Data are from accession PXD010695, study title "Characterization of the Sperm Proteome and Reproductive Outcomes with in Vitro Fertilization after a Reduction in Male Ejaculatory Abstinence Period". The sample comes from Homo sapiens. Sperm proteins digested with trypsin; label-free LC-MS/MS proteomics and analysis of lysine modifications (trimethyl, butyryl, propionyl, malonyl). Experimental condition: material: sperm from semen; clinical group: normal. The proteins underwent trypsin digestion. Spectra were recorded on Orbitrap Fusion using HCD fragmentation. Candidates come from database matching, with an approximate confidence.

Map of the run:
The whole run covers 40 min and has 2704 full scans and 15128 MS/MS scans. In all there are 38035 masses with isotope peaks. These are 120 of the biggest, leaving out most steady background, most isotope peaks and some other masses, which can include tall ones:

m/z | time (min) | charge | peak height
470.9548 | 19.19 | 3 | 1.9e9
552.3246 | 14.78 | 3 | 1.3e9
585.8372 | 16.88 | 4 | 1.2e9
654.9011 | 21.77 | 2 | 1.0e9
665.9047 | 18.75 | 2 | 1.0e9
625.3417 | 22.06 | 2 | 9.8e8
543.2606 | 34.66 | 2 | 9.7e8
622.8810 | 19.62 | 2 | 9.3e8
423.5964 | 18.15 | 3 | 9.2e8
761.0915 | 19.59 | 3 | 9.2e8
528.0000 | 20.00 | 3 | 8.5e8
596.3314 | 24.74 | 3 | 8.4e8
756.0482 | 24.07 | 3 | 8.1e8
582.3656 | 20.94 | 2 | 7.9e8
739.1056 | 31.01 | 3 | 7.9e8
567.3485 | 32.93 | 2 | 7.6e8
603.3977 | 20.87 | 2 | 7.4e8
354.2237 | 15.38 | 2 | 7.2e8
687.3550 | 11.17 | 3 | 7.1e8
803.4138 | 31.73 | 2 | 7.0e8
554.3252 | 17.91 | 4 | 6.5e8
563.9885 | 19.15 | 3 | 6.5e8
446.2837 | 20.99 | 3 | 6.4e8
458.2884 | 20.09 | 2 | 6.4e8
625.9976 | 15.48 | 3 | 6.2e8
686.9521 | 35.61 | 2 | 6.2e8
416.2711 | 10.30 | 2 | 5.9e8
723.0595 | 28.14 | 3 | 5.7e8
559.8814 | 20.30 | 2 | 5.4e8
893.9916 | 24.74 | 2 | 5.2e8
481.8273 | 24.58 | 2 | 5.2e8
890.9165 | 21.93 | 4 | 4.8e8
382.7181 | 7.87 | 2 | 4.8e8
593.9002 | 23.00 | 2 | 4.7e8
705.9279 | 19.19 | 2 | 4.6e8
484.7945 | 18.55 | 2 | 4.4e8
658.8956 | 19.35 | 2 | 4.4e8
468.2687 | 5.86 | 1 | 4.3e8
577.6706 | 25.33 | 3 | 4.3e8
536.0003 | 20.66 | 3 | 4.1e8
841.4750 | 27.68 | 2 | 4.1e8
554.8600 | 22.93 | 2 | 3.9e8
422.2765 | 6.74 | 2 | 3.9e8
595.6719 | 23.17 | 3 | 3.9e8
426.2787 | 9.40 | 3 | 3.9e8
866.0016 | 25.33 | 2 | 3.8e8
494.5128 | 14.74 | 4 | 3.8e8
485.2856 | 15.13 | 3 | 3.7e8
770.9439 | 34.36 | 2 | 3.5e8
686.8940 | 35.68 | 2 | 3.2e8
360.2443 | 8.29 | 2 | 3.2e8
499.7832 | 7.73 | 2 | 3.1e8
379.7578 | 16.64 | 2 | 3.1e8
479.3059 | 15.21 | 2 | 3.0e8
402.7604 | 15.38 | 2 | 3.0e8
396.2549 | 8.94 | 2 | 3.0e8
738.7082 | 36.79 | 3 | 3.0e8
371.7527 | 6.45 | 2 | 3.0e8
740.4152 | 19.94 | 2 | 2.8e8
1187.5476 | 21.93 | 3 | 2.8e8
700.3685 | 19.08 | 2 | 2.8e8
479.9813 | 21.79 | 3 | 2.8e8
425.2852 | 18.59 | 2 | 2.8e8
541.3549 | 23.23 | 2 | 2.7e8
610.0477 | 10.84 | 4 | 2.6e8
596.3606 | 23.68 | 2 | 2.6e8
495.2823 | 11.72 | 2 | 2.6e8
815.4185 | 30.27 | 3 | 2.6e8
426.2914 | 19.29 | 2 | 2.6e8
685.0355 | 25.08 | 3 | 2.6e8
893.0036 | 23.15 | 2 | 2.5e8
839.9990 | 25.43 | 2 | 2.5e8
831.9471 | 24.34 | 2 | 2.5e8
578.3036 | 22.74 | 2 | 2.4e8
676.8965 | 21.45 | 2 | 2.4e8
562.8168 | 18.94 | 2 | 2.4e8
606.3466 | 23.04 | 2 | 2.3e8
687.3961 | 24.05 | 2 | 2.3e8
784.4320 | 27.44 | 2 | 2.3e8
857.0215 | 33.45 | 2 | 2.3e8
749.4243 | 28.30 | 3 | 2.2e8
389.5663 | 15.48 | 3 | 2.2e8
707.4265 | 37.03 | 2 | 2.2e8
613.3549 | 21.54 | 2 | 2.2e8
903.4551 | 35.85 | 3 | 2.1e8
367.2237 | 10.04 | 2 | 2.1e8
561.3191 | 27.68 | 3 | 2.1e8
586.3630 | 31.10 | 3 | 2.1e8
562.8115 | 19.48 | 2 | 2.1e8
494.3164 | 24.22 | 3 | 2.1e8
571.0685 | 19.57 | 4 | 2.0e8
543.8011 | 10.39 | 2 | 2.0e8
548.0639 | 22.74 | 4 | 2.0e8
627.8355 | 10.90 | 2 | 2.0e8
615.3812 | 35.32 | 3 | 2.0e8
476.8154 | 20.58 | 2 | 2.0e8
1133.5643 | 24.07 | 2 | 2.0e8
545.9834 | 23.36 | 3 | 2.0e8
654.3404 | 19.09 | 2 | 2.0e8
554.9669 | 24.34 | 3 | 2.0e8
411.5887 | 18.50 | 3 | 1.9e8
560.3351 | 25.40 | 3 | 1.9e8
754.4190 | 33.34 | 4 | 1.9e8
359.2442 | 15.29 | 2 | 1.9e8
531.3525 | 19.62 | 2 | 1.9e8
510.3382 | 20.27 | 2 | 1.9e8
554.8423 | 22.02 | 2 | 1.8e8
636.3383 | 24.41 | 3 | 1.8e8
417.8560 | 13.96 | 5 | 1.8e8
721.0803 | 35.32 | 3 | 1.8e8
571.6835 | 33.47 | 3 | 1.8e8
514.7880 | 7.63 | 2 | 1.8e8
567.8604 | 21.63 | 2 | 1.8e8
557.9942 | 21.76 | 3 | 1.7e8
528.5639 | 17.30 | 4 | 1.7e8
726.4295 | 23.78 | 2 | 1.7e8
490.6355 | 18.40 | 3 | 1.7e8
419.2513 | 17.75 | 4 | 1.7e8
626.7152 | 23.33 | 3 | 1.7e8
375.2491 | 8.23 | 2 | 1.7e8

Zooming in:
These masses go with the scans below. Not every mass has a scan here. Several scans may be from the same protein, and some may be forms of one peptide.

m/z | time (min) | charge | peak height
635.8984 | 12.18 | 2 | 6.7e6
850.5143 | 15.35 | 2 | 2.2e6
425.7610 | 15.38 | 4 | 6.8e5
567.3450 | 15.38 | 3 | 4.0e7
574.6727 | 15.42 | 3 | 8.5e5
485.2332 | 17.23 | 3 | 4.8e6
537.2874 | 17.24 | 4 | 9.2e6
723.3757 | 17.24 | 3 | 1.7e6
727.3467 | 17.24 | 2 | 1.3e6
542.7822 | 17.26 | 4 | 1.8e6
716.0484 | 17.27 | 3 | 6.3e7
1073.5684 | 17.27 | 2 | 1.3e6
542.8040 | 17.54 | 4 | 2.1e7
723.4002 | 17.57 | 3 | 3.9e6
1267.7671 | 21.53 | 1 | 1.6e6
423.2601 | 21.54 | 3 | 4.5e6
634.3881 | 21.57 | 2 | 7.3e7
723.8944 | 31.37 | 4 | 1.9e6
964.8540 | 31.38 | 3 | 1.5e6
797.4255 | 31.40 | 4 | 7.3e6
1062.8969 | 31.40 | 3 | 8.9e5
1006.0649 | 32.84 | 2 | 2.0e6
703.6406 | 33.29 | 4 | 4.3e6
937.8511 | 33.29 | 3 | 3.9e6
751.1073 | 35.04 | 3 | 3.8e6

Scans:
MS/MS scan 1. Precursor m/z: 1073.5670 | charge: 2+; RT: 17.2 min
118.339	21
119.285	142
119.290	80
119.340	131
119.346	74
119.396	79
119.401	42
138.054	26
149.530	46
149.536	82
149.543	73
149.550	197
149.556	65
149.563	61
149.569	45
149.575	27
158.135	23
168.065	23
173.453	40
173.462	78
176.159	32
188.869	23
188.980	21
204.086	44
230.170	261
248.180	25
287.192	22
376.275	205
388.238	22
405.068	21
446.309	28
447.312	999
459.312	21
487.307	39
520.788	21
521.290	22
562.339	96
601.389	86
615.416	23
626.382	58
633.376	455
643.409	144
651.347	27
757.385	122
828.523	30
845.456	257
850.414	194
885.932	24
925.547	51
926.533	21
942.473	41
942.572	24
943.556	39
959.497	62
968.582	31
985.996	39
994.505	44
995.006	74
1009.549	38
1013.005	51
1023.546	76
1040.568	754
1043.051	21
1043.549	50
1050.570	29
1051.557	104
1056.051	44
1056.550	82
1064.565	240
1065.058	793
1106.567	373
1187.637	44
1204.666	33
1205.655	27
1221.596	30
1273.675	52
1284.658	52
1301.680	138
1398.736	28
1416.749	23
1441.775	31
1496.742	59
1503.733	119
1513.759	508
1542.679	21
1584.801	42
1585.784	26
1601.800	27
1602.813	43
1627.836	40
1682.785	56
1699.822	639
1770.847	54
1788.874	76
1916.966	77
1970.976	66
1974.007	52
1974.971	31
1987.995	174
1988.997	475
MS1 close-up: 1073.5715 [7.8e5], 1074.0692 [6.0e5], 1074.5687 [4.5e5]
Fragment ions: 376.275 = y1 | 447.312 = y2 | 562.339 = y3 | 633.376 = y4 | 845.456 = y6 | 959.497 = y7 | 1106.567 = y8 | 1221.596 = y9 | 1503.733 = y12 | 287.192 = b1 | 388.238 = b2 | 487.307 = b3 | 643.409 = b4 | 925.547 = b7 | 1040.568 = b8 | 520.788 = b8++ | 1187.637 = b9 | 1301.680 = b10 | 651.347 = b10++ | 1398.736 = b11 | 1513.759 = b12 | 757.385 = b12++ | 1584.801 = b13 | 1699.822 = b14 | 850.414 = b14++ | 1770.847 = b15 | 885.932 = b15++ | 942.473 = y7-NH3 | 626.382 = b4-NH3 | 1023.546 = b8-NH3 | 1284.658 = b10-NH3 | 1496.742 = b12-NH3 | 1682.785 = b14-NH3 | 459.312 = a3 | 615.416 = a4 | 1064.565 = precursor-H2O++ | 1065.058 = precursor-NH3++ | 230.170 = intact tag | 521.290 = b8++ isotope
First choice: [+229.1629]-GTVRPANDFNPDADAK[+229.1629] (99%)
Protein: Annexin A6 (ANXA6, P08133)

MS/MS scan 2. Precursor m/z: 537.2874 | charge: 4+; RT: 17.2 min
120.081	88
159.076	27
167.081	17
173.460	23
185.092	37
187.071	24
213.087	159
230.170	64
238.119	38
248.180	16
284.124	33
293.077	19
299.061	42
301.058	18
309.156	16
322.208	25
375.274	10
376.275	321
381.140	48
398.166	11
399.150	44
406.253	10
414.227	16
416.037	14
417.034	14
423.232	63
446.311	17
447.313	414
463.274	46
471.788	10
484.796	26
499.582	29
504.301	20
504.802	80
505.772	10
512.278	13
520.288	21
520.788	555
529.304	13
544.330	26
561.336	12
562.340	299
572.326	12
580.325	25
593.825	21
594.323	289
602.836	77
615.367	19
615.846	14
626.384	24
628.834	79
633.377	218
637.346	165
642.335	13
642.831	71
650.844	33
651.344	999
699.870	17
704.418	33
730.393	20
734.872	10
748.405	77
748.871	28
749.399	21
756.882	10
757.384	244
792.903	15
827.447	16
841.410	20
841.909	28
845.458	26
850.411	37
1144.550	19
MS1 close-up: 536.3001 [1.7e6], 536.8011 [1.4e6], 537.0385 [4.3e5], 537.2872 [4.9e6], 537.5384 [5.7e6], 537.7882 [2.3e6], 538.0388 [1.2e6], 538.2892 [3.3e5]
The same neutral mass as scan 1, at another charge and at about the same time. Recurring here: scan 1's b10++, b12++, b14++, y1, y2, y3, y4 and y6.
Fragment ions: 376.275 = y1 | 447.313 = y2 | 562.340 = y3 | 633.377 = y4 | 748.405 = y5 | 845.458 = y6 | 423.232 = y6++ | 322.208 = b4++ | 406.253 = b6++ | 463.274 = b7++ | 520.788 = b8++ | 594.323 = b9++ | 651.344 = b10++ | 699.870 = b11++ | 757.384 = b12++ | 792.903 = b13++ | 850.411 = b14++ | 544.330 = y3-H2O | 615.367 = y4-H2O | 730.393 = y5-H2O | 827.447 = y6-H2O | 414.227 = y6-H2O++ | 626.384 = b4-NH3 | 512.278 = b8-NH3++ | 642.335 = b10-H2O++ | 642.831 = b10-NH3++ | 748.871 = b12-NH3++ | 841.410 = b14-H2O++ | 841.909 = b14-NH3++ | 159.076 = int(DA-CO) | 185.092 = int(PD-CO) | 187.071 = int(DA) | 213.087 = int(PD) | 284.124 = int(PDA) | 398.166 = int(PAND) | 399.150 = int(PDAD) | 120.081 = immonium F | 230.170 = intact tag
First choice: [+229.1629]-GTVRPANDFNPDADAK[+229.1629] (99%)
Protein: Annexin A6 (ANXA6, P08133)

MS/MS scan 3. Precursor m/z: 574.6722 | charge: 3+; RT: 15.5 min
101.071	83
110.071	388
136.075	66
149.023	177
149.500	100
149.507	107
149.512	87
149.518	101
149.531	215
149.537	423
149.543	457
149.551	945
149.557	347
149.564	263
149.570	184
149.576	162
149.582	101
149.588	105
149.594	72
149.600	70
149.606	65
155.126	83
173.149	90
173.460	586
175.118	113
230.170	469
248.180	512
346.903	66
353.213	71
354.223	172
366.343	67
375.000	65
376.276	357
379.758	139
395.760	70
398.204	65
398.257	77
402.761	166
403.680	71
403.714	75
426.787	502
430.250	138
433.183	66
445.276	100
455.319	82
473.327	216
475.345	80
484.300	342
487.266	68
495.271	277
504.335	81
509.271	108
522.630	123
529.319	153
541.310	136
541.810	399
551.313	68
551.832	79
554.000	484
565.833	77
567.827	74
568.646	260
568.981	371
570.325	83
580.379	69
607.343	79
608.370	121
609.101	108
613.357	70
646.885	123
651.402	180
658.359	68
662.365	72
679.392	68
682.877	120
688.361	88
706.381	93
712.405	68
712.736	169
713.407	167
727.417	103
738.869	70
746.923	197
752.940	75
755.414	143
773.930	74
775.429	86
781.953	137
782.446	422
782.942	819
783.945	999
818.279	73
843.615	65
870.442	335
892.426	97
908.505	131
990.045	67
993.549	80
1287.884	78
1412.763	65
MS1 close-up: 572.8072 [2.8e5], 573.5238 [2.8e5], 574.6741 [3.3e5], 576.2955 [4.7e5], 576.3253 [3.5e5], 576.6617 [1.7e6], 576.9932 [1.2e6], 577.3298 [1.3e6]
Fragment ions: 376.276 = y1 | 473.327 = y2 | 484.300 = y4++ | 646.885 = y7++ | 430.250 = b2 | 529.319 = b3 | 755.414 = b5 | 892.426 = b6 | 455.319 = y2-H2O | 727.417 = a5 | 230.170 = intact tag
First choice: [+229.1629]-AEVPEDK[+229.1629]PK[+229.1629] with a sodium ion in place of a proton (+21.982 Da); the site is not settled (40%)
Protein: Heat shock 70 kDa protein 4L (HSPA4L, O95757), if the peptide is right

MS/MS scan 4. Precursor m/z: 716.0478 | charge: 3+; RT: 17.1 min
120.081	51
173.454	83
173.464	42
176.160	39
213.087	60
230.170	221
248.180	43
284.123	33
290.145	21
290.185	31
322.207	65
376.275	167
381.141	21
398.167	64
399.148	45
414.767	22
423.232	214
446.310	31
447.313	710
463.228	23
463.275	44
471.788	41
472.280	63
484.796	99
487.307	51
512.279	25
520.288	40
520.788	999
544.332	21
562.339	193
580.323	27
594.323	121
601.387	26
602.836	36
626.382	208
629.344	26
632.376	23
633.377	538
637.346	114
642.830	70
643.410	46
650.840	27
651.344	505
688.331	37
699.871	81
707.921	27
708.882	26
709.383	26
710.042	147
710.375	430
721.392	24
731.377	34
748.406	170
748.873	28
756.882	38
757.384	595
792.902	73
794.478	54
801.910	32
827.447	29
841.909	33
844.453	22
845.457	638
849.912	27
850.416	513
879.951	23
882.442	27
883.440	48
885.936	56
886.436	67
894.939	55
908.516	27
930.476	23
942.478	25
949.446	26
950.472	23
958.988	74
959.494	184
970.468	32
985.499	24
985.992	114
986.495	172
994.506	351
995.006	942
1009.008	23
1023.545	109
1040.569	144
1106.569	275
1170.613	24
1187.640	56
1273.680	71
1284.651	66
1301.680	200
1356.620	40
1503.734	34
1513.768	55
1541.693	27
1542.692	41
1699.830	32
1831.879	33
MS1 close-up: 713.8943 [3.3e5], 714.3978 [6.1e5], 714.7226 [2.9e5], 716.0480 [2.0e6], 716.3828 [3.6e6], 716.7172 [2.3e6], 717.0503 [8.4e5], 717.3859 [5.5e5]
Same neutral mass as scan 2, in a different charge state and at about the same time. Recurring here: that scan's b14++, y1, y2, y3, y4, y5, y6 and y6++.
Fragment ions: 376.275 = y1 | 447.313 = y2 | 562.339 = y3 | 633.377 = y4 | 748.406 = y5 | 845.457 = y6 | 423.232 = y6++ | 959.494 = y7 | 1106.569 = y8 | 1503.734 = y12 | 879.951 = y14++ | 930.476 = y15++ | 487.307 = b3 | 643.410 = b4 | 322.207 = b4++ | 463.275 = b7++ | 1040.569 = b8 | 520.788 = b8++ | 1187.640 = b9 | 594.323 = b9++ | 1301.680 = b10 | 651.344 = b10++ | 699.871 = b11++ | 1513.768 = b12 | 757.384 = b12++ | 792.902 = b13++ | 1699.830 = b14 | 850.416 = b14++ | 885.936 = b15++ | 544.332 = y3-H2O | 731.377 = y5-NH3 | 827.447 = y6-H2O | 942.478 = y7-NH3 | 626.382 = b4-NH3 | 794.478 = b6-NH3 | 908.516 = b7-NH3 | 1023.545 = b8-NH3 | 512.279 = b8-NH3++ | 1170.613 = b9-NH3 | 1284.651 = b10-NH3 | 642.830 = b10-NH3++ | 748.873 = b12-NH3++ | 841.909 = b14-NH3++ | 1273.680 = a10 | 710.042 = precursor-H2O+++ | 710.375 = precursor-NH3+++ | 213.087 = int(PD) | 284.123 = int(PDA) | 398.167 = int(PAND) | 399.148 = int(PDAD) | 120.081 = immonium F | 230.170 = intact tag | 886.436 = b15++ isotope
First choice: [+229.1629]-GTVRPANDFNPDADAK[+229.1629] (99%)
Protein: Annexin A6 (ANXA6, P08133)

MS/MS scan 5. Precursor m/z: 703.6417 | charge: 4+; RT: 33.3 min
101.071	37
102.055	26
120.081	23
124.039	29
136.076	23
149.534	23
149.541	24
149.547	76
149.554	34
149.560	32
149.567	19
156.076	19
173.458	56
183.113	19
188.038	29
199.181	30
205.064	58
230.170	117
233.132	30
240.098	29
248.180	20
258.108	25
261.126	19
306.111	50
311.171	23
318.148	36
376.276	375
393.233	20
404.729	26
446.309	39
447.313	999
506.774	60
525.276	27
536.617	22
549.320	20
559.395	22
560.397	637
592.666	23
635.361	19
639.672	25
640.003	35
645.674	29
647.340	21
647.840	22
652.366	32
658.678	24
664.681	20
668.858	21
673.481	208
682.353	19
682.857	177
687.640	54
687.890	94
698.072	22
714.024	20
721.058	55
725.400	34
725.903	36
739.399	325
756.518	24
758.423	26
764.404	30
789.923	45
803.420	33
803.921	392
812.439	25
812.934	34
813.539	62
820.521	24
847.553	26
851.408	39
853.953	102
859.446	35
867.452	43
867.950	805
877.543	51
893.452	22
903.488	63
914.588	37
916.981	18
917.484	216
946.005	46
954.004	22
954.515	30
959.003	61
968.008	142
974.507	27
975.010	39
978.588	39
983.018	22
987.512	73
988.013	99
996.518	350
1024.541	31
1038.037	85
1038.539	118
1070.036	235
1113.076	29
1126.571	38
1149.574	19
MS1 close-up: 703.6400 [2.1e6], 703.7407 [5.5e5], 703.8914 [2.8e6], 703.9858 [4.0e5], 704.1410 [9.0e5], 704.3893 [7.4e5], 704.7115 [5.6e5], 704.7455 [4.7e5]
Fragment ions: 376.276 = y1 | 447.313 = y2 | 560.397 = y3 | 673.481 = y4 | 820.521 = y5 | 877.543 = y6 | 978.588 = y7 | 393.233 = b1 | 635.361 = b3 | 764.404 = b4 | 893.452 = b5 | 525.276 = b6++ | 647.340 = b8++ | 682.857 = b9++ | 739.399 = b10++ | 803.921 = b11++ | 867.950 = b12++ | 917.484 = b13++ | 968.008 = b14++ | 996.518 = b15++ | 1070.036 = b16++ | 1126.571 = b17++ | 756.518 = y5-CH4SO | 813.539 = y6-CH4SO | 914.588 = y7-CH4SO | 959.003 = b14-H2O++ | 987.512 = b15-H2O++ | 988.013 = b15-NH3++ | 687.640 = precursor-CH4SO++++ | 205.064 = int(GM[+15.9949]) | 233.132 = int(M[+15.9949]L-CO) | 240.098 = int(EQ-H2O) | 258.108 = int(EQ) | 261.126 = int(M[+15.9949]L) | 306.111 = int(TGM[+15.9949]) | 318.148 = int(GM[+15.9949]L) | 101.071 = immonium Q | 102.055 = immonium E | 120.081 = immonium F | 136.076 = immonium Y | 230.170 = intact tag | 647.840 = b8++ isotope | 687.890 = precursor-CH4SO++++ isotope
First choice: [+229.1629]-YLEEERPFAIEQVTGM[+15.9949]LLAK[+229.1629] (99%)
Protein: Heat shock 70 kDa protein 4L (HSPA4L, O95757)

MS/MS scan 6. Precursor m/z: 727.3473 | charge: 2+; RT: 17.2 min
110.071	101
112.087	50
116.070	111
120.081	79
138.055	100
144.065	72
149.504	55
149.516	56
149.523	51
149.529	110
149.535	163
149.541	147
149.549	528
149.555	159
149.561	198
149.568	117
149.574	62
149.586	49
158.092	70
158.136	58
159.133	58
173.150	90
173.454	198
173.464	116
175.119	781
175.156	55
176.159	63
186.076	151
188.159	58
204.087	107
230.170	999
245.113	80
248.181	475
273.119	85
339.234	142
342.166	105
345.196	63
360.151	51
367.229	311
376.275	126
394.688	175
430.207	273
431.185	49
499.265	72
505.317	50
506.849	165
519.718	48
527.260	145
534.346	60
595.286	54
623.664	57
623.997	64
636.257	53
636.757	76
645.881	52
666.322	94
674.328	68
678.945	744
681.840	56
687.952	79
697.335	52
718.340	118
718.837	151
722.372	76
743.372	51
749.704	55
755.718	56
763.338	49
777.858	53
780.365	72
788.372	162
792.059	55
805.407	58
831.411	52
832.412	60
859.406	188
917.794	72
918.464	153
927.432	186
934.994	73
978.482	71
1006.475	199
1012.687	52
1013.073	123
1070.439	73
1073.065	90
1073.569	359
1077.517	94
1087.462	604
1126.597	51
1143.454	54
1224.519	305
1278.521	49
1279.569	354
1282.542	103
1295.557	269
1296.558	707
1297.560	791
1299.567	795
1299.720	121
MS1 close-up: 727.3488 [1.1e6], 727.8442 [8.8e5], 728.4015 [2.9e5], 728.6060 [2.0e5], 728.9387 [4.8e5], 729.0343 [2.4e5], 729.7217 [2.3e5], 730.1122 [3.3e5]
Fragment ions: 175.119 = y1 | 595.286 = y5 | 666.322 = y6 | 780.365 = y7 | 927.432 = y8 | 1087.462 = y9 | 367.229 = b1 | 527.260 = b2 | 674.328 = b3 | 788.372 = b4 | 859.406 = b5 | 430.207 = b5++ | 1006.475 = b6 | 1077.517 = b7 | 1279.569 = b9 | 158.092 = y1-NH3 | 273.119 = y2-NH3 | 360.151 = y3-NH3 | 431.185 = y4-NH3 | 763.338 = y7-NH3 | 1070.439 = y9-NH3 | 339.234 = a1 | 499.265 = a2 | 831.411 = a5 | 978.482 = a6 | 718.340 = precursor-H2O++ | 718.837 = precursor-NH3++ | 110.071 = immonium H | 112.087 = immonium R-NH3 | 120.081 = immonium F | 230.170 = intact tag
First choice: [+229.1629]-HC[+57.0215]FNAFASDR (99%)
Protein: Polypeptide N-acetylgalactosaminyltransferase 3 (GALNT3, Q14435) (or a close relative)

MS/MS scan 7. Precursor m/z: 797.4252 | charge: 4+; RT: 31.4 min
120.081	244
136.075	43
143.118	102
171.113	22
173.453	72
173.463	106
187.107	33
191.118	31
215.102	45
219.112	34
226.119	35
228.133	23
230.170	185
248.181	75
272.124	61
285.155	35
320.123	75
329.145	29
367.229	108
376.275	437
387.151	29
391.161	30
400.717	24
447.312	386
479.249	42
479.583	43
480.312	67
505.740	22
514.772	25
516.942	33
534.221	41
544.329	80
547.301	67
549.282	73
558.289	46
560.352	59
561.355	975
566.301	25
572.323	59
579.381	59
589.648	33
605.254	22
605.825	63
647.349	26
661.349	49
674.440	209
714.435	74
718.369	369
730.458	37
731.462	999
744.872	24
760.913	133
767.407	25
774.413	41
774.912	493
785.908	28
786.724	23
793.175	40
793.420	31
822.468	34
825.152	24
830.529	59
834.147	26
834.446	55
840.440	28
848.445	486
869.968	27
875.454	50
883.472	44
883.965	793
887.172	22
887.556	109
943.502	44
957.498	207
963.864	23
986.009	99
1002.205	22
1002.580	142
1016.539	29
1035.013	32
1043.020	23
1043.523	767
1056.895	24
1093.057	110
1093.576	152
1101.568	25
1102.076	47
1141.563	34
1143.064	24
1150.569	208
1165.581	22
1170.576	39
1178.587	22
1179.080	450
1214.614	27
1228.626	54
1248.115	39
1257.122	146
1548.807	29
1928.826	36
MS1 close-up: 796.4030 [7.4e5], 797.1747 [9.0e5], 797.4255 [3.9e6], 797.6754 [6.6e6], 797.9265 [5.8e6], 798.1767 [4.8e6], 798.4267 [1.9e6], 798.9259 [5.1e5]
Fragment ions: 376.275 = y1 | 447.312 = y2 | 561.355 = y3 | 674.440 = y4 | 731.462 = y5 | 830.529 = y6 | 887.556 = y7 | 1002.580 = y8 | 367.229 = b1 | 480.312 = b2 | 579.381 = b3 | 822.468 = b6 | 547.301 = b8++ | 661.349 = b10++ | 718.369 = b11++ | 479.249 = b11+++ | 1548.807 = b12 | 774.912 = b12++ | 516.942 = b12+++ | 848.445 = b13++ | 883.965 = b14++ | 589.648 = b14+++ | 957.498 = b15++ | 986.009 = b16++ | 1043.523 = b17++ | 1093.057 = b18++ | 1150.569 = b19++ | 1179.080 = b20++ | 1228.626 = b21++ | 1257.122 = b22++ | 544.329 = y3-NH3 | 714.435 = y5-NH3 | 875.454 = b14-NH3++ | 1035.013 = b17-NH3++ | 1141.563 = b19-H2O++ | 1170.576 = b20-NH3++ | 1248.115 = b22-H2O++ | 793.175 = precursor-NH3++++ | 143.118 = int(GI-CO) | 171.113 = int(GI) | 187.107 = int(DV-CO) | 191.118 = int(FA-CO) | 215.102 = int(DV) | 219.112 = int(FA) | 228.133 = int(NL) | 272.124 = int(GDV) | 285.155 = int(GIN) | 320.123 = int(FGD) | 329.145 = int(DGVG) | 387.151 = int(GDVD) | 391.161 = int(AFGD) | 120.081 = immonium F | 230.170 = intact tag | 479.583 = b11+++ isotope | 793.420 = precursor-NH3++++ isotope
First choice: [+229.1629]-HLVGGERDPMNLFAFGDVDGVGINAK[+229.1629] (99%)
Protein: NHL repeat-containing protein 2 (NHLRC2, Q8NBF2)

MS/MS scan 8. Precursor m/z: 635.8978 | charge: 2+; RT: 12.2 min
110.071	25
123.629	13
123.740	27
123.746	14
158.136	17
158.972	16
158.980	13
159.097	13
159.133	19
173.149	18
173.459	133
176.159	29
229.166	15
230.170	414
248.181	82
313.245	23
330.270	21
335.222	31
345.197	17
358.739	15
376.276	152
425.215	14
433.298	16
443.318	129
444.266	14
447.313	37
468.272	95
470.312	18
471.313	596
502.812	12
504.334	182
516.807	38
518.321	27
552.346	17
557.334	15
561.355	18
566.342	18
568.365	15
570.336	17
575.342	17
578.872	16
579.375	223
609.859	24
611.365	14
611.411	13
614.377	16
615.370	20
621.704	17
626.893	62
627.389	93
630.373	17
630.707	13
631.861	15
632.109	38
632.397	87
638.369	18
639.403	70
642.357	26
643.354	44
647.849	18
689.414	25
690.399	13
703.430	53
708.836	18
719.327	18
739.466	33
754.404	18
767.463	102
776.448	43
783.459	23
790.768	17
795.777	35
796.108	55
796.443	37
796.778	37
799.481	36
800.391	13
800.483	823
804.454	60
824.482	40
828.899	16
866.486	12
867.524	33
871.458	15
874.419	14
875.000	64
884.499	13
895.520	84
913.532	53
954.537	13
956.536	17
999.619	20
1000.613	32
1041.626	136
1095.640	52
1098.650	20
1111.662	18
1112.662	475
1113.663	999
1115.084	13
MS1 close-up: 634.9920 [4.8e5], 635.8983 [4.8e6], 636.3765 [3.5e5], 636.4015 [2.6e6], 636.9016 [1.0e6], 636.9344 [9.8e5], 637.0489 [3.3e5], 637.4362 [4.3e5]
Fragment ions: 376.276 = y1 | 447.313 = y2 | 504.334 = y3 | 632.397 = y4 | 703.430 = y5 | 800.483 = y6 | 579.375 = y7++ | 471.313 = b2 | 568.365 = b3 | 639.403 = b4 | 767.463 = b5 | 824.482 = b6 | 895.520 = b7 | 615.370 = y4-NH3 | 783.459 = y6-NH3 | 443.318 = a2 | 611.411 = a4 | 739.466 = a5 | 867.524 = a7 | 626.893 = precursor-H2O++ | 627.389 = precursor-NH3++ | 425.215 = int(PAQGA) | 230.170 = intact tag
First choice: [+42.0106]-AK[+229.1629]PAQGAK[+229.1629] (99%)
Protein: Annexin A6 (ANXA6, P08133)

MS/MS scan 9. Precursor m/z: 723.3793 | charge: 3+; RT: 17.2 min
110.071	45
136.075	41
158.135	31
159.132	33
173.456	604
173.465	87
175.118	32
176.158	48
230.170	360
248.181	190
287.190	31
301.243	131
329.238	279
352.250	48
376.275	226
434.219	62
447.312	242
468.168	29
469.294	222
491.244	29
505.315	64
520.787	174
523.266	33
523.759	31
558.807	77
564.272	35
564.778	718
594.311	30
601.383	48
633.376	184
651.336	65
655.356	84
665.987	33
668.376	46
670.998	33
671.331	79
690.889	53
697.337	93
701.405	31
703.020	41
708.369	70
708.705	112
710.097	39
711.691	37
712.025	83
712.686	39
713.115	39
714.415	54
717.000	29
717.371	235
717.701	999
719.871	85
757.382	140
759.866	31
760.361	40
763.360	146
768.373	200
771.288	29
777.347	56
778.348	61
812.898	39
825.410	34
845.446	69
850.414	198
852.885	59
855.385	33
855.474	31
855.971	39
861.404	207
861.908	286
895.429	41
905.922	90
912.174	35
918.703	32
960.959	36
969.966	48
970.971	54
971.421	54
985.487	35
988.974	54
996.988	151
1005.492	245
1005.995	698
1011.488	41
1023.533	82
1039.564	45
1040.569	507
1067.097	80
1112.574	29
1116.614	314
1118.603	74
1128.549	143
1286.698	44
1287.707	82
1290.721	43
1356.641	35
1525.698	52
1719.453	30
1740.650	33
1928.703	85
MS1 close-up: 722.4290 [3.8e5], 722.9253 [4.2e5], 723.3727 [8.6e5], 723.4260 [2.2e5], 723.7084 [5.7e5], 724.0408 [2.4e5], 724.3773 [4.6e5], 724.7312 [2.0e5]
Against scan 4, the neutral mass is about 21.99 Da heavier. Recurring here: that scan's b8, b8++, b10++, b12++, y1 and y2. Shifted by that mass, divided by the ion's charge: scan 4's b14++ to 861.404, y4 to 655.356, y6++ to 434.219, y8 to 1128.549, y12 to 1525.698.
Fragment ions: 376.275 = y1 | 447.312 = y2 | 655.356 = y4 | 434.219 = y6++ | 491.244 = y7++ | 1128.549 = y8 | 564.778 = y8++ | 1525.698 = y12 | 763.360 = y12++ | 287.190 = b1 | 1040.569 = b8 | 520.787 = b8++ | 651.336 = b10++ | 757.382 = b12++ | 861.404 = b14++ | 850.414 = y6-NH3 | 469.294 = b3-H2O | 1023.533 = b8-NH3 | 852.885 = b14-NH3++ | 717.371 = precursor-H2O+++ | 717.701 = precursor-NH3+++ | 230.170 = intact tag | 861.908 = b14++ isotope
First choice: [+229.1629]-GTVRPANDFNPDADAK[+229.1629] plus a sodium ion in place of a proton (+21.982 Da), site not determined (90%)
Protein: Annexin A6 (ANXA6, P08133)

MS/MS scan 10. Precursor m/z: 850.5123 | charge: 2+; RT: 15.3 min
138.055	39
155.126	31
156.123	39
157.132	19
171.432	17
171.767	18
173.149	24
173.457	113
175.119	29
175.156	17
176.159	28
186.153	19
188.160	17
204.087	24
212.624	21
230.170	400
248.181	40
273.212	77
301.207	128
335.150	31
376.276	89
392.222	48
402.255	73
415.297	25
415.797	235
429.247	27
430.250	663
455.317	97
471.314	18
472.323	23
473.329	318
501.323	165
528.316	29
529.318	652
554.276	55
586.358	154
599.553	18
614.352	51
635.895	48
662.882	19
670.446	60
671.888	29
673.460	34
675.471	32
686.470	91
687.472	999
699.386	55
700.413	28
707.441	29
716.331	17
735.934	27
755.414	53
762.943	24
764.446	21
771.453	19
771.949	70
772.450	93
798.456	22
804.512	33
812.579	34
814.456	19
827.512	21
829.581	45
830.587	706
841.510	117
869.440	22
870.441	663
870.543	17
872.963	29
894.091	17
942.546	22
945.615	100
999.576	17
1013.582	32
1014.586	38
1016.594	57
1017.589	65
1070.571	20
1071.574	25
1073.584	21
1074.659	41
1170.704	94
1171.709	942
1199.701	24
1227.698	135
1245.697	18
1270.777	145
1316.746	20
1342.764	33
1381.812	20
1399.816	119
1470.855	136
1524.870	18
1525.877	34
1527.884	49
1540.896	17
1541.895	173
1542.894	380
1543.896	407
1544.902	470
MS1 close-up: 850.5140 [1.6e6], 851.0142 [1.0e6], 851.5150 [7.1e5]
Fragment ions: 376.276 = y1 | 473.329 = y2 | 830.587 = y3 | 945.615 = y4 | 1074.659 = y5 | 1171.709 = y6 | 586.358 = y6++ | 1270.777 = y7 | 635.895 = y7++ | 1399.816 = y8 | 700.413 = y8++ | 301.207 = b1 | 430.250 = b2 | 529.318 = b3 | 755.414 = b5 | 870.441 = b6 | 1227.698 = b7 | 614.352 = b7++ | 662.882 = b8++ | 455.317 = y2-H2O | 812.579 = y3-H2O | 1381.812 = y8-H2O | 273.212 = a1 | 402.255 = a2 | 501.323 = a3 | 1199.701 = a7 | 841.510 = precursor-H2O++ | 699.386 = int(PEDK[+229.1629]) | 230.170 = intact tag
First choice: [+229.1629]-AEVPEDK[+229.1629]PK[+229.1629] (99%)
Protein: Heat shock 70 kDa protein 4L (HSPA4L, O95757)

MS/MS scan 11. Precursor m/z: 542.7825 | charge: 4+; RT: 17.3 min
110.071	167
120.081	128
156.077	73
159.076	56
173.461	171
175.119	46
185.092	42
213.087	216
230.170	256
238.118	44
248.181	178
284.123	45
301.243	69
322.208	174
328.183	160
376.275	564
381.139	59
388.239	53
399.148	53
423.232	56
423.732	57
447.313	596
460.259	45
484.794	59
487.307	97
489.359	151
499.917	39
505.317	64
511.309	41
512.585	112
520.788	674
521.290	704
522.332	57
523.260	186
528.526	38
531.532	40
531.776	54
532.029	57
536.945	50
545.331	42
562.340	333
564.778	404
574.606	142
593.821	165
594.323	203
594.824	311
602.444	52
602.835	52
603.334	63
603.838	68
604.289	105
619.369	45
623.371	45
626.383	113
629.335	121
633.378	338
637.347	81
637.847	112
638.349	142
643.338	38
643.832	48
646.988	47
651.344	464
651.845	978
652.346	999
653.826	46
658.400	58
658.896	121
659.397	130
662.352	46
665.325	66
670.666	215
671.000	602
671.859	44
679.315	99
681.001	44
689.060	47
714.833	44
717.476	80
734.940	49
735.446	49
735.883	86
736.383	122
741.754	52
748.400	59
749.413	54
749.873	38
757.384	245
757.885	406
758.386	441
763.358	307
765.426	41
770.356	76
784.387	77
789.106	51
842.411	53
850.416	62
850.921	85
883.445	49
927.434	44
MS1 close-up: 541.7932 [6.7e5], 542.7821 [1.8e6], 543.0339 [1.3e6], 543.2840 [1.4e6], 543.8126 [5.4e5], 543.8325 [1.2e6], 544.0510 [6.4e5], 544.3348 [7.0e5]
Same neutral mass as scan 9, in a different charge state and at about the same time. A modification may sit on another residue here, which would move the fragments between the two sites. Recurring here: that scan's b8++, b10++, y1, y2, y8++ and y12++.
Fragment ions: 376.275 = y1 | 447.313 = y2 | 562.340 = y3 | 633.378 = y4 | 564.778 = y8++ | 679.315 = y10++ | 714.833 = y11++ | 763.358 = y12++ | 388.239 = b2 | 487.307 = b3 | 322.208 = b4++ | 520.788 = b8++ | 594.323 = b9++ | 651.344 = b10++ | 850.416 = y6-NH3 | 626.383 = b4-NH3 | 120.081 = immonium F | 230.170 = intact tag | 521.290 = b8++ isotope
First choice: [+229.1629]-GTVRPANDFNPDADAK[+229.1629] and a sodium ion in place of a proton (+21.982 Da), position not fixed by the fragments (90%)
Protein: Annexin A6 (ANXA6, P08133)

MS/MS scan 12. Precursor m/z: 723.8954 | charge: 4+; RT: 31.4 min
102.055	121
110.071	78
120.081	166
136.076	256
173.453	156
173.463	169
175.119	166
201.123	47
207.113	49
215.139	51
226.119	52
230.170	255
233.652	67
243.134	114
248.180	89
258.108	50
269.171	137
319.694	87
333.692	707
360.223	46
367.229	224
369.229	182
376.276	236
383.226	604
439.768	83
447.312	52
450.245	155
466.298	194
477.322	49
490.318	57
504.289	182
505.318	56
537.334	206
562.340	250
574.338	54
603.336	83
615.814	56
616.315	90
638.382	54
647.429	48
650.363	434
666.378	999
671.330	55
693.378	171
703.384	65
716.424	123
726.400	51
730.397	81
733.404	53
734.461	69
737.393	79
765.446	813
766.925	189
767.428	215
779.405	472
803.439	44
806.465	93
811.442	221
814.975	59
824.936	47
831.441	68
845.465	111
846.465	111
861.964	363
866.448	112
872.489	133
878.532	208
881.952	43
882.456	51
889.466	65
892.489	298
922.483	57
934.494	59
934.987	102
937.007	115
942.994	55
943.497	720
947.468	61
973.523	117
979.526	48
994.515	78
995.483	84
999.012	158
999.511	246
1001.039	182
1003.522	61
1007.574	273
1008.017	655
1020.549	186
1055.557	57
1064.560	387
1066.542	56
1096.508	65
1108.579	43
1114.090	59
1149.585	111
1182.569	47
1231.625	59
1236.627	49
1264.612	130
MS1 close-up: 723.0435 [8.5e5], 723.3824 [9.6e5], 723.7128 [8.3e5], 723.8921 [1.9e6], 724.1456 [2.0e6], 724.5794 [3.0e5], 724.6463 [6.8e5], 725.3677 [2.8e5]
Fragment ions: 175.119 = y1 | 450.245 = y3 | 650.363 = y5 | 779.405 = y6 | 892.489 = y7 | 1020.549 = y8 | 1149.585 = y9 | 1264.612 = y10 | 811.442 = y11++ | 861.964 = y12++ | 943.497 = y13++ | 1008.017 = y14++ | 1064.560 = y15++ | 1114.090 = y16++ | 367.229 = b1 | 466.298 = b2 | 233.652 = b2++ | 537.334 = b3 | 269.171 = b3++ | 666.378 = b4 | 333.692 = b4++ | 765.446 = b5 | 383.226 = b5++ | 878.532 = b6 | 439.768 = b6++ | 1007.574 = b7 | 504.289 = b7++ | 814.975 = b10++ | 872.489 = b11++ | 937.007 = b12++ | 1001.039 = b13++ | 1003.522 = y8-NH3 | 934.494 = y13-H2O++ | 934.987 = y13-NH3++ | 999.012 = y14-H2O++ | 999.511 = y14-NH3++ | 1055.557 = y15-H2O++ | 806.465 = b10-NH3++ | 638.382 = a4 | 201.123 = int(SL) | 215.139 = int(LE-CO) | 243.134 = int(LE) | 258.108 = int(EQ) | 574.338 = int(TK[+229.1629]D) | 703.384 = int(TK[+229.1629]DE) | 730.397 = int(K[+229.1629]DEQ) | 102.055 = immonium E | 110.071 = immonium H | 120.081 = immonium F | 136.076 = immonium Y | 230.170 = intact tag
First choice: [+229.1629]-HVAEVLEYTK[+229.1629]DEQLESLFQR (99%)
Protein: Eukaryotic translation initiation factor 2 subunit 1 (EIF2S1, P05198)

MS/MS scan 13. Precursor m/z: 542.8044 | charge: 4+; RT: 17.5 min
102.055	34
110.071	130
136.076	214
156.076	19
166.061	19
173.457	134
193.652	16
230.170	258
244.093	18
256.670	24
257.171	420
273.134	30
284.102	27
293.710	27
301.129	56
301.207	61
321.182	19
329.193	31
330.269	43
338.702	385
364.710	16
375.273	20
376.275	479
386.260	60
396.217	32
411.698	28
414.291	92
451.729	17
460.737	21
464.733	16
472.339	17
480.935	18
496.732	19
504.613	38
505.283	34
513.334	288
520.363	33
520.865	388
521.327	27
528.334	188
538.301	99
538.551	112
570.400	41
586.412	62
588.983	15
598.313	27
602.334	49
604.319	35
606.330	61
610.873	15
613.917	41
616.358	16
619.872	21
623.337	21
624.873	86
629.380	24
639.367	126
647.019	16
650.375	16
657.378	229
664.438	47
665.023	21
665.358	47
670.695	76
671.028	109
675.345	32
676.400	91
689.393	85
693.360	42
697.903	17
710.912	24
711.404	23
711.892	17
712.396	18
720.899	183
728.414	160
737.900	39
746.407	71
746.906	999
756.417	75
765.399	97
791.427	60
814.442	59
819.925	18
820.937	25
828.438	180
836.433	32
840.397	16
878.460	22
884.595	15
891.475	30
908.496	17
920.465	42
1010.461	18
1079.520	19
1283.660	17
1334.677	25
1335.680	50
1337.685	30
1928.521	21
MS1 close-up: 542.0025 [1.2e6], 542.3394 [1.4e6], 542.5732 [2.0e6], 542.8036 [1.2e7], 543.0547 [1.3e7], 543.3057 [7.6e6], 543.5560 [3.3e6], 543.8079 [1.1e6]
Fragment ions: 376.275 = y1 | 513.334 = y2 | 257.171 = y2++ | 676.400 = y3 | 338.702 = y3++ | 791.427 = y4 | 396.217 = y4++ | 920.465 = y5 | 460.737 = y5++ | 639.367 = y6++ | 720.899 = y7++ | 480.935 = y7+++ | 756.417 = y8++ | 504.613 = y8+++ | 820.937 = y9++ | 623.337 = y11+++ | 301.207 = b1 | 414.291 = b2 | 528.334 = b3 | 657.378 = b4 | 728.414 = b5 | 891.475 = b6 | 624.873 = b7++ | 689.393 = b8++ | 746.906 = b9++ | 828.438 = b10++ | 598.313 = b11+++ | 451.729 = y5-H2O++ | 711.892 = y7-H2O++ | 616.358 = b7-NH3++ | 737.900 = b9-H2O++ | 819.925 = b10-NH3++ | 629.380 = a4 | 538.301 = precursor-H2O++++ | 538.551 = precursor-NH3++++ | 244.093 = int(NE) | 273.134 = int(YH-CO) | 301.129 = int(YH) | 521.327 = int(YK[+229.1629]) | 602.334 = int(K[+229.1629]ED) | 650.375 = int(YK[+229.1629]E) | 765.399 = int(YK[+229.1629]ED) | 102.055 = immonium E | 110.071 = immonium H | 136.076 = immonium Y | 230.170 = intact tag | 712.396 = y7-H2O++ isotope
First choice: [+229.1629]-AINEAYK[+229.1629]EDYHK[+229.1629] (99%)
Protein: Annexin A6 (ANXA6, P08133)

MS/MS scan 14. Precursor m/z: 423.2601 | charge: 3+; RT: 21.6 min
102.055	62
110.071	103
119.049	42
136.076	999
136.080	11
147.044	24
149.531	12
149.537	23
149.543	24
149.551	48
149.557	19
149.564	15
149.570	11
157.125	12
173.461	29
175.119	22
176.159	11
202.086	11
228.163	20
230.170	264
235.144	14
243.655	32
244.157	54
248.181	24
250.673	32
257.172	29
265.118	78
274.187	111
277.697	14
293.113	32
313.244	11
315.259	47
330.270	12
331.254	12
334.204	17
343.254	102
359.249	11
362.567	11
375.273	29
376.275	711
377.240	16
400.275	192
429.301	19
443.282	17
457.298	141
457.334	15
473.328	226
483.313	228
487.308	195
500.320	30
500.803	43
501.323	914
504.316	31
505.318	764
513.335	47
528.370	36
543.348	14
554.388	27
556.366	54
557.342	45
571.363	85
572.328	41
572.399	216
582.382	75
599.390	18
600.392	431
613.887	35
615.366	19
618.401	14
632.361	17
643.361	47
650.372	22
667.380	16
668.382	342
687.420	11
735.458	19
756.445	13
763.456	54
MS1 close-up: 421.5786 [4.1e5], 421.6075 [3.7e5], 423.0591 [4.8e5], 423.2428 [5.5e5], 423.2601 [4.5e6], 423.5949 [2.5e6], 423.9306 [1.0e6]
Fragment ions: 376.275 = y1 | 505.318 = y2 | 668.382 = y3 | 343.254 = b1 | 400.275 = b2 | 501.323 = b3 | 600.392 = b4 | 763.456 = b5 | 359.249 = y1-NH3 | 487.308 = y2-H2O | 244.157 = y2-H2O++ | 650.372 = y3-H2O | 483.313 = b3-H2O | 582.382 = b4-H2O | 315.259 = a1 | 473.328 = a3 | 572.399 = a4 | 735.458 = a5 | 265.118 = int(YE-CO) | 293.113 = int(YE) | 102.055 = immonium E | 136.076 = immonium Y | 230.170 = intact tag
First choice: [+229.1629]-LGTVYEK[+229.1629] (98%)
Protein: Heat shock 70 kDa protein 4L (HSPA4L, O95757)

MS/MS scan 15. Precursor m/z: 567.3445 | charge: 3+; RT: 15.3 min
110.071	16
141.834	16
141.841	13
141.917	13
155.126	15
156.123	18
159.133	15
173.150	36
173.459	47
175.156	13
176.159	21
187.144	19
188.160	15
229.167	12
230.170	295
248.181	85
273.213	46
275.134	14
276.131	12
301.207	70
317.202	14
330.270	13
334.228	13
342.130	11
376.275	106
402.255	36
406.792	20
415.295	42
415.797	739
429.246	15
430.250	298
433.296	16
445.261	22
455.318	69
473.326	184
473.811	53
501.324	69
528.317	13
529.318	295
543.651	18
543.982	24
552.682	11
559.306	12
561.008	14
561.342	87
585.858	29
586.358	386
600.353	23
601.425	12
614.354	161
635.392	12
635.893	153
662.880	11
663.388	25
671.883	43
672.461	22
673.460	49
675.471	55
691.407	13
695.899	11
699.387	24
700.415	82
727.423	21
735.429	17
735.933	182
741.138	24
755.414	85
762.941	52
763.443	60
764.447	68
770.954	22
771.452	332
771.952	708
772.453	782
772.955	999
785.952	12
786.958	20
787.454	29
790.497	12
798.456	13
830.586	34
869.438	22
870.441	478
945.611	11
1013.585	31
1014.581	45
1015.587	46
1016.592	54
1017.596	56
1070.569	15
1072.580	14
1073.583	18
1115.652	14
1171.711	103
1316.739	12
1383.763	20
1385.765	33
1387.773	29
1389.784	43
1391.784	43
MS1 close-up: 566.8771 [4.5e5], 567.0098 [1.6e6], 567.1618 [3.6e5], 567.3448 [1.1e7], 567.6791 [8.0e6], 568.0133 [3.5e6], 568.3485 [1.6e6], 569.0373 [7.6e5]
Same neutral mass as scan 10, in a different charge state and at about the same time. Recurring here: that scan's y1, y2, y3, y4, y6, y6++, y7++ and y8++.
Fragment ions: 376.275 = y1 | 473.326 = y2 | 830.586 = y3 | 415.797 = y3++ | 945.611 = y4 | 1171.711 = y6 | 586.358 = y6++ | 635.893 = y7++ | 700.415 = y8++ | 301.207 = b1 | 430.250 = b2 | 529.318 = b3 | 755.414 = b5 | 870.441 = b6 | 614.354 = b7++ | 662.880 = b8++ | 455.318 = y2-H2O | 691.407 = y8-H2O++ | 273.213 = a1 | 402.255 = a2 | 501.324 = a3 | 727.423 = a5 | 561.342 = precursor-H2O+++ | 342.130 = int(PED) | 699.387 = int(PEDK[+229.1629]) | 230.170 = intact tag
First choice: [+229.1629]-AEVPEDK[+229.1629]PK[+229.1629] (99%)
Protein: Heat shock 70 kDa protein 4L (HSPA4L, O95757)

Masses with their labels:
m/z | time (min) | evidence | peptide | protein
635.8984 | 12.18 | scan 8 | [+42.0106]-AK[+229.1629]PAQGAK[+229.1629] | ANXA6
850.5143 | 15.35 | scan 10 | [+229.1629]-AEVPEDK[+229.1629]PK[+229.1629] | HSPA4L
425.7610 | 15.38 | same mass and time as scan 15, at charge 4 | [+229.1629]-AEVPEDK[+229.1629]PK[+229.1629] | HSPA4L
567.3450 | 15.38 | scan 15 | [+229.1629]-AEVPEDK[+229.1629]PK[+229.1629] | HSPA4L
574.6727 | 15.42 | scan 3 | [+229.1629]-AEVPEDK[+229.1629]PK[+229.1629] plus a sodium ion in place of a proton (+21.982 Da), site not determined (only a guess) | HSPA4L, if the peptide is right
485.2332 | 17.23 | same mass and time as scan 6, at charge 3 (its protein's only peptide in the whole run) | [+229.1629]-HC[+57.0215]FNAFASDR | GALNT3 (or a close relative) (rests on one peptide)
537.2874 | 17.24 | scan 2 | [+229.1629]-GTVRPANDFNPDADAK[+229.1629] | ANXA6
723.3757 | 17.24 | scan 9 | [+229.1629]-GTVRPANDFNPDADAK[+229.1629] plus a sodium ion in place of a proton (+21.982 Da), site not determined | ANXA6
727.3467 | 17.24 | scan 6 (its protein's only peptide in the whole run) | [+229.1629]-HC[+57.0215]FNAFASDR | GALNT3 (or a close relative) (rests on one peptide)
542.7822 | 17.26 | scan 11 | [+229.1629]-GTVRPANDFNPDADAK[+229.1629], carrying a sodium ion in place of a proton (+21.982 Da) at an undetermined site | ANXA6
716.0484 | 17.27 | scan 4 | [+229.1629]-GTVRPANDFNPDADAK[+229.1629] | ANXA6
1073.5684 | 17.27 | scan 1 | [+229.1629]-GTVRPANDFNPDADAK[+229.1629] | ANXA6
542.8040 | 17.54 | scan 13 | [+229.1629]-AINEAYK[+229.1629]EDYHK[+229.1629] | ANXA6
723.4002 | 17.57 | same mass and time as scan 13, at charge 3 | [+229.1629]-AINEAYK[+229.1629]EDYHK[+229.1629] | ANXA6
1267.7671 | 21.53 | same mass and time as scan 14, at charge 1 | [+229.1629]-LGTVYEK[+229.1629] | HSPA4L
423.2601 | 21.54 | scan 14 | [+229.1629]-LGTVYEK[+229.1629] | HSPA4L
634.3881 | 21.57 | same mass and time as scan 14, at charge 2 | [+229.1629]-LGTVYEK[+229.1629] | HSPA4L
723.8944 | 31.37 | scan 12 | [+229.1629]-HVAEVLEYTK[+229.1629]DEQLESLFQR | EIF2S1
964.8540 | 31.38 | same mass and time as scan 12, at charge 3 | [+229.1629]-HVAEVLEYTK[+229.1629]DEQLESLFQR | EIF2S1
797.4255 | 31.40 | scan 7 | [+229.1629]-HLVGGERDPMNLFAFGDVDGVGINAK[+229.1629] | NHLRC2
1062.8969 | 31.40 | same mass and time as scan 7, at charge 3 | [+229.1629]-HLVGGERDPMNLFAFGDVDGVGINAK[+229.1629] | NHLRC2
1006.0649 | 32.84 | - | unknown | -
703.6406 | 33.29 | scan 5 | [+229.1629]-YLEEERPFAIEQVTGM[+15.9949]LLAK[+229.1629] | HSPA4L
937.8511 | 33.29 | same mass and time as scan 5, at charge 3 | [+229.1629]-YLEEERPFAIEQVTGM[+15.9949]LLAK[+229.1629] | HSPA4L
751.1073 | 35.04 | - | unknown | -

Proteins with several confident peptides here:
- Scans 1, 2, 4, 8, 9, 11 and 13: 3 peptides of Annexin A6 (ANXA6, P08133). These scans cover residues 2-9, 355-370 and 472-483 of its 673 residues.
- Scans 5, 10, 14 and 15: 3 peptides of Heat shock 70 kDa protein 4L (HSPA4L, O95757). These scans cover residues 105-124, 635-641 and 793-801 of its 839 residues. Scan 3 may belong here too.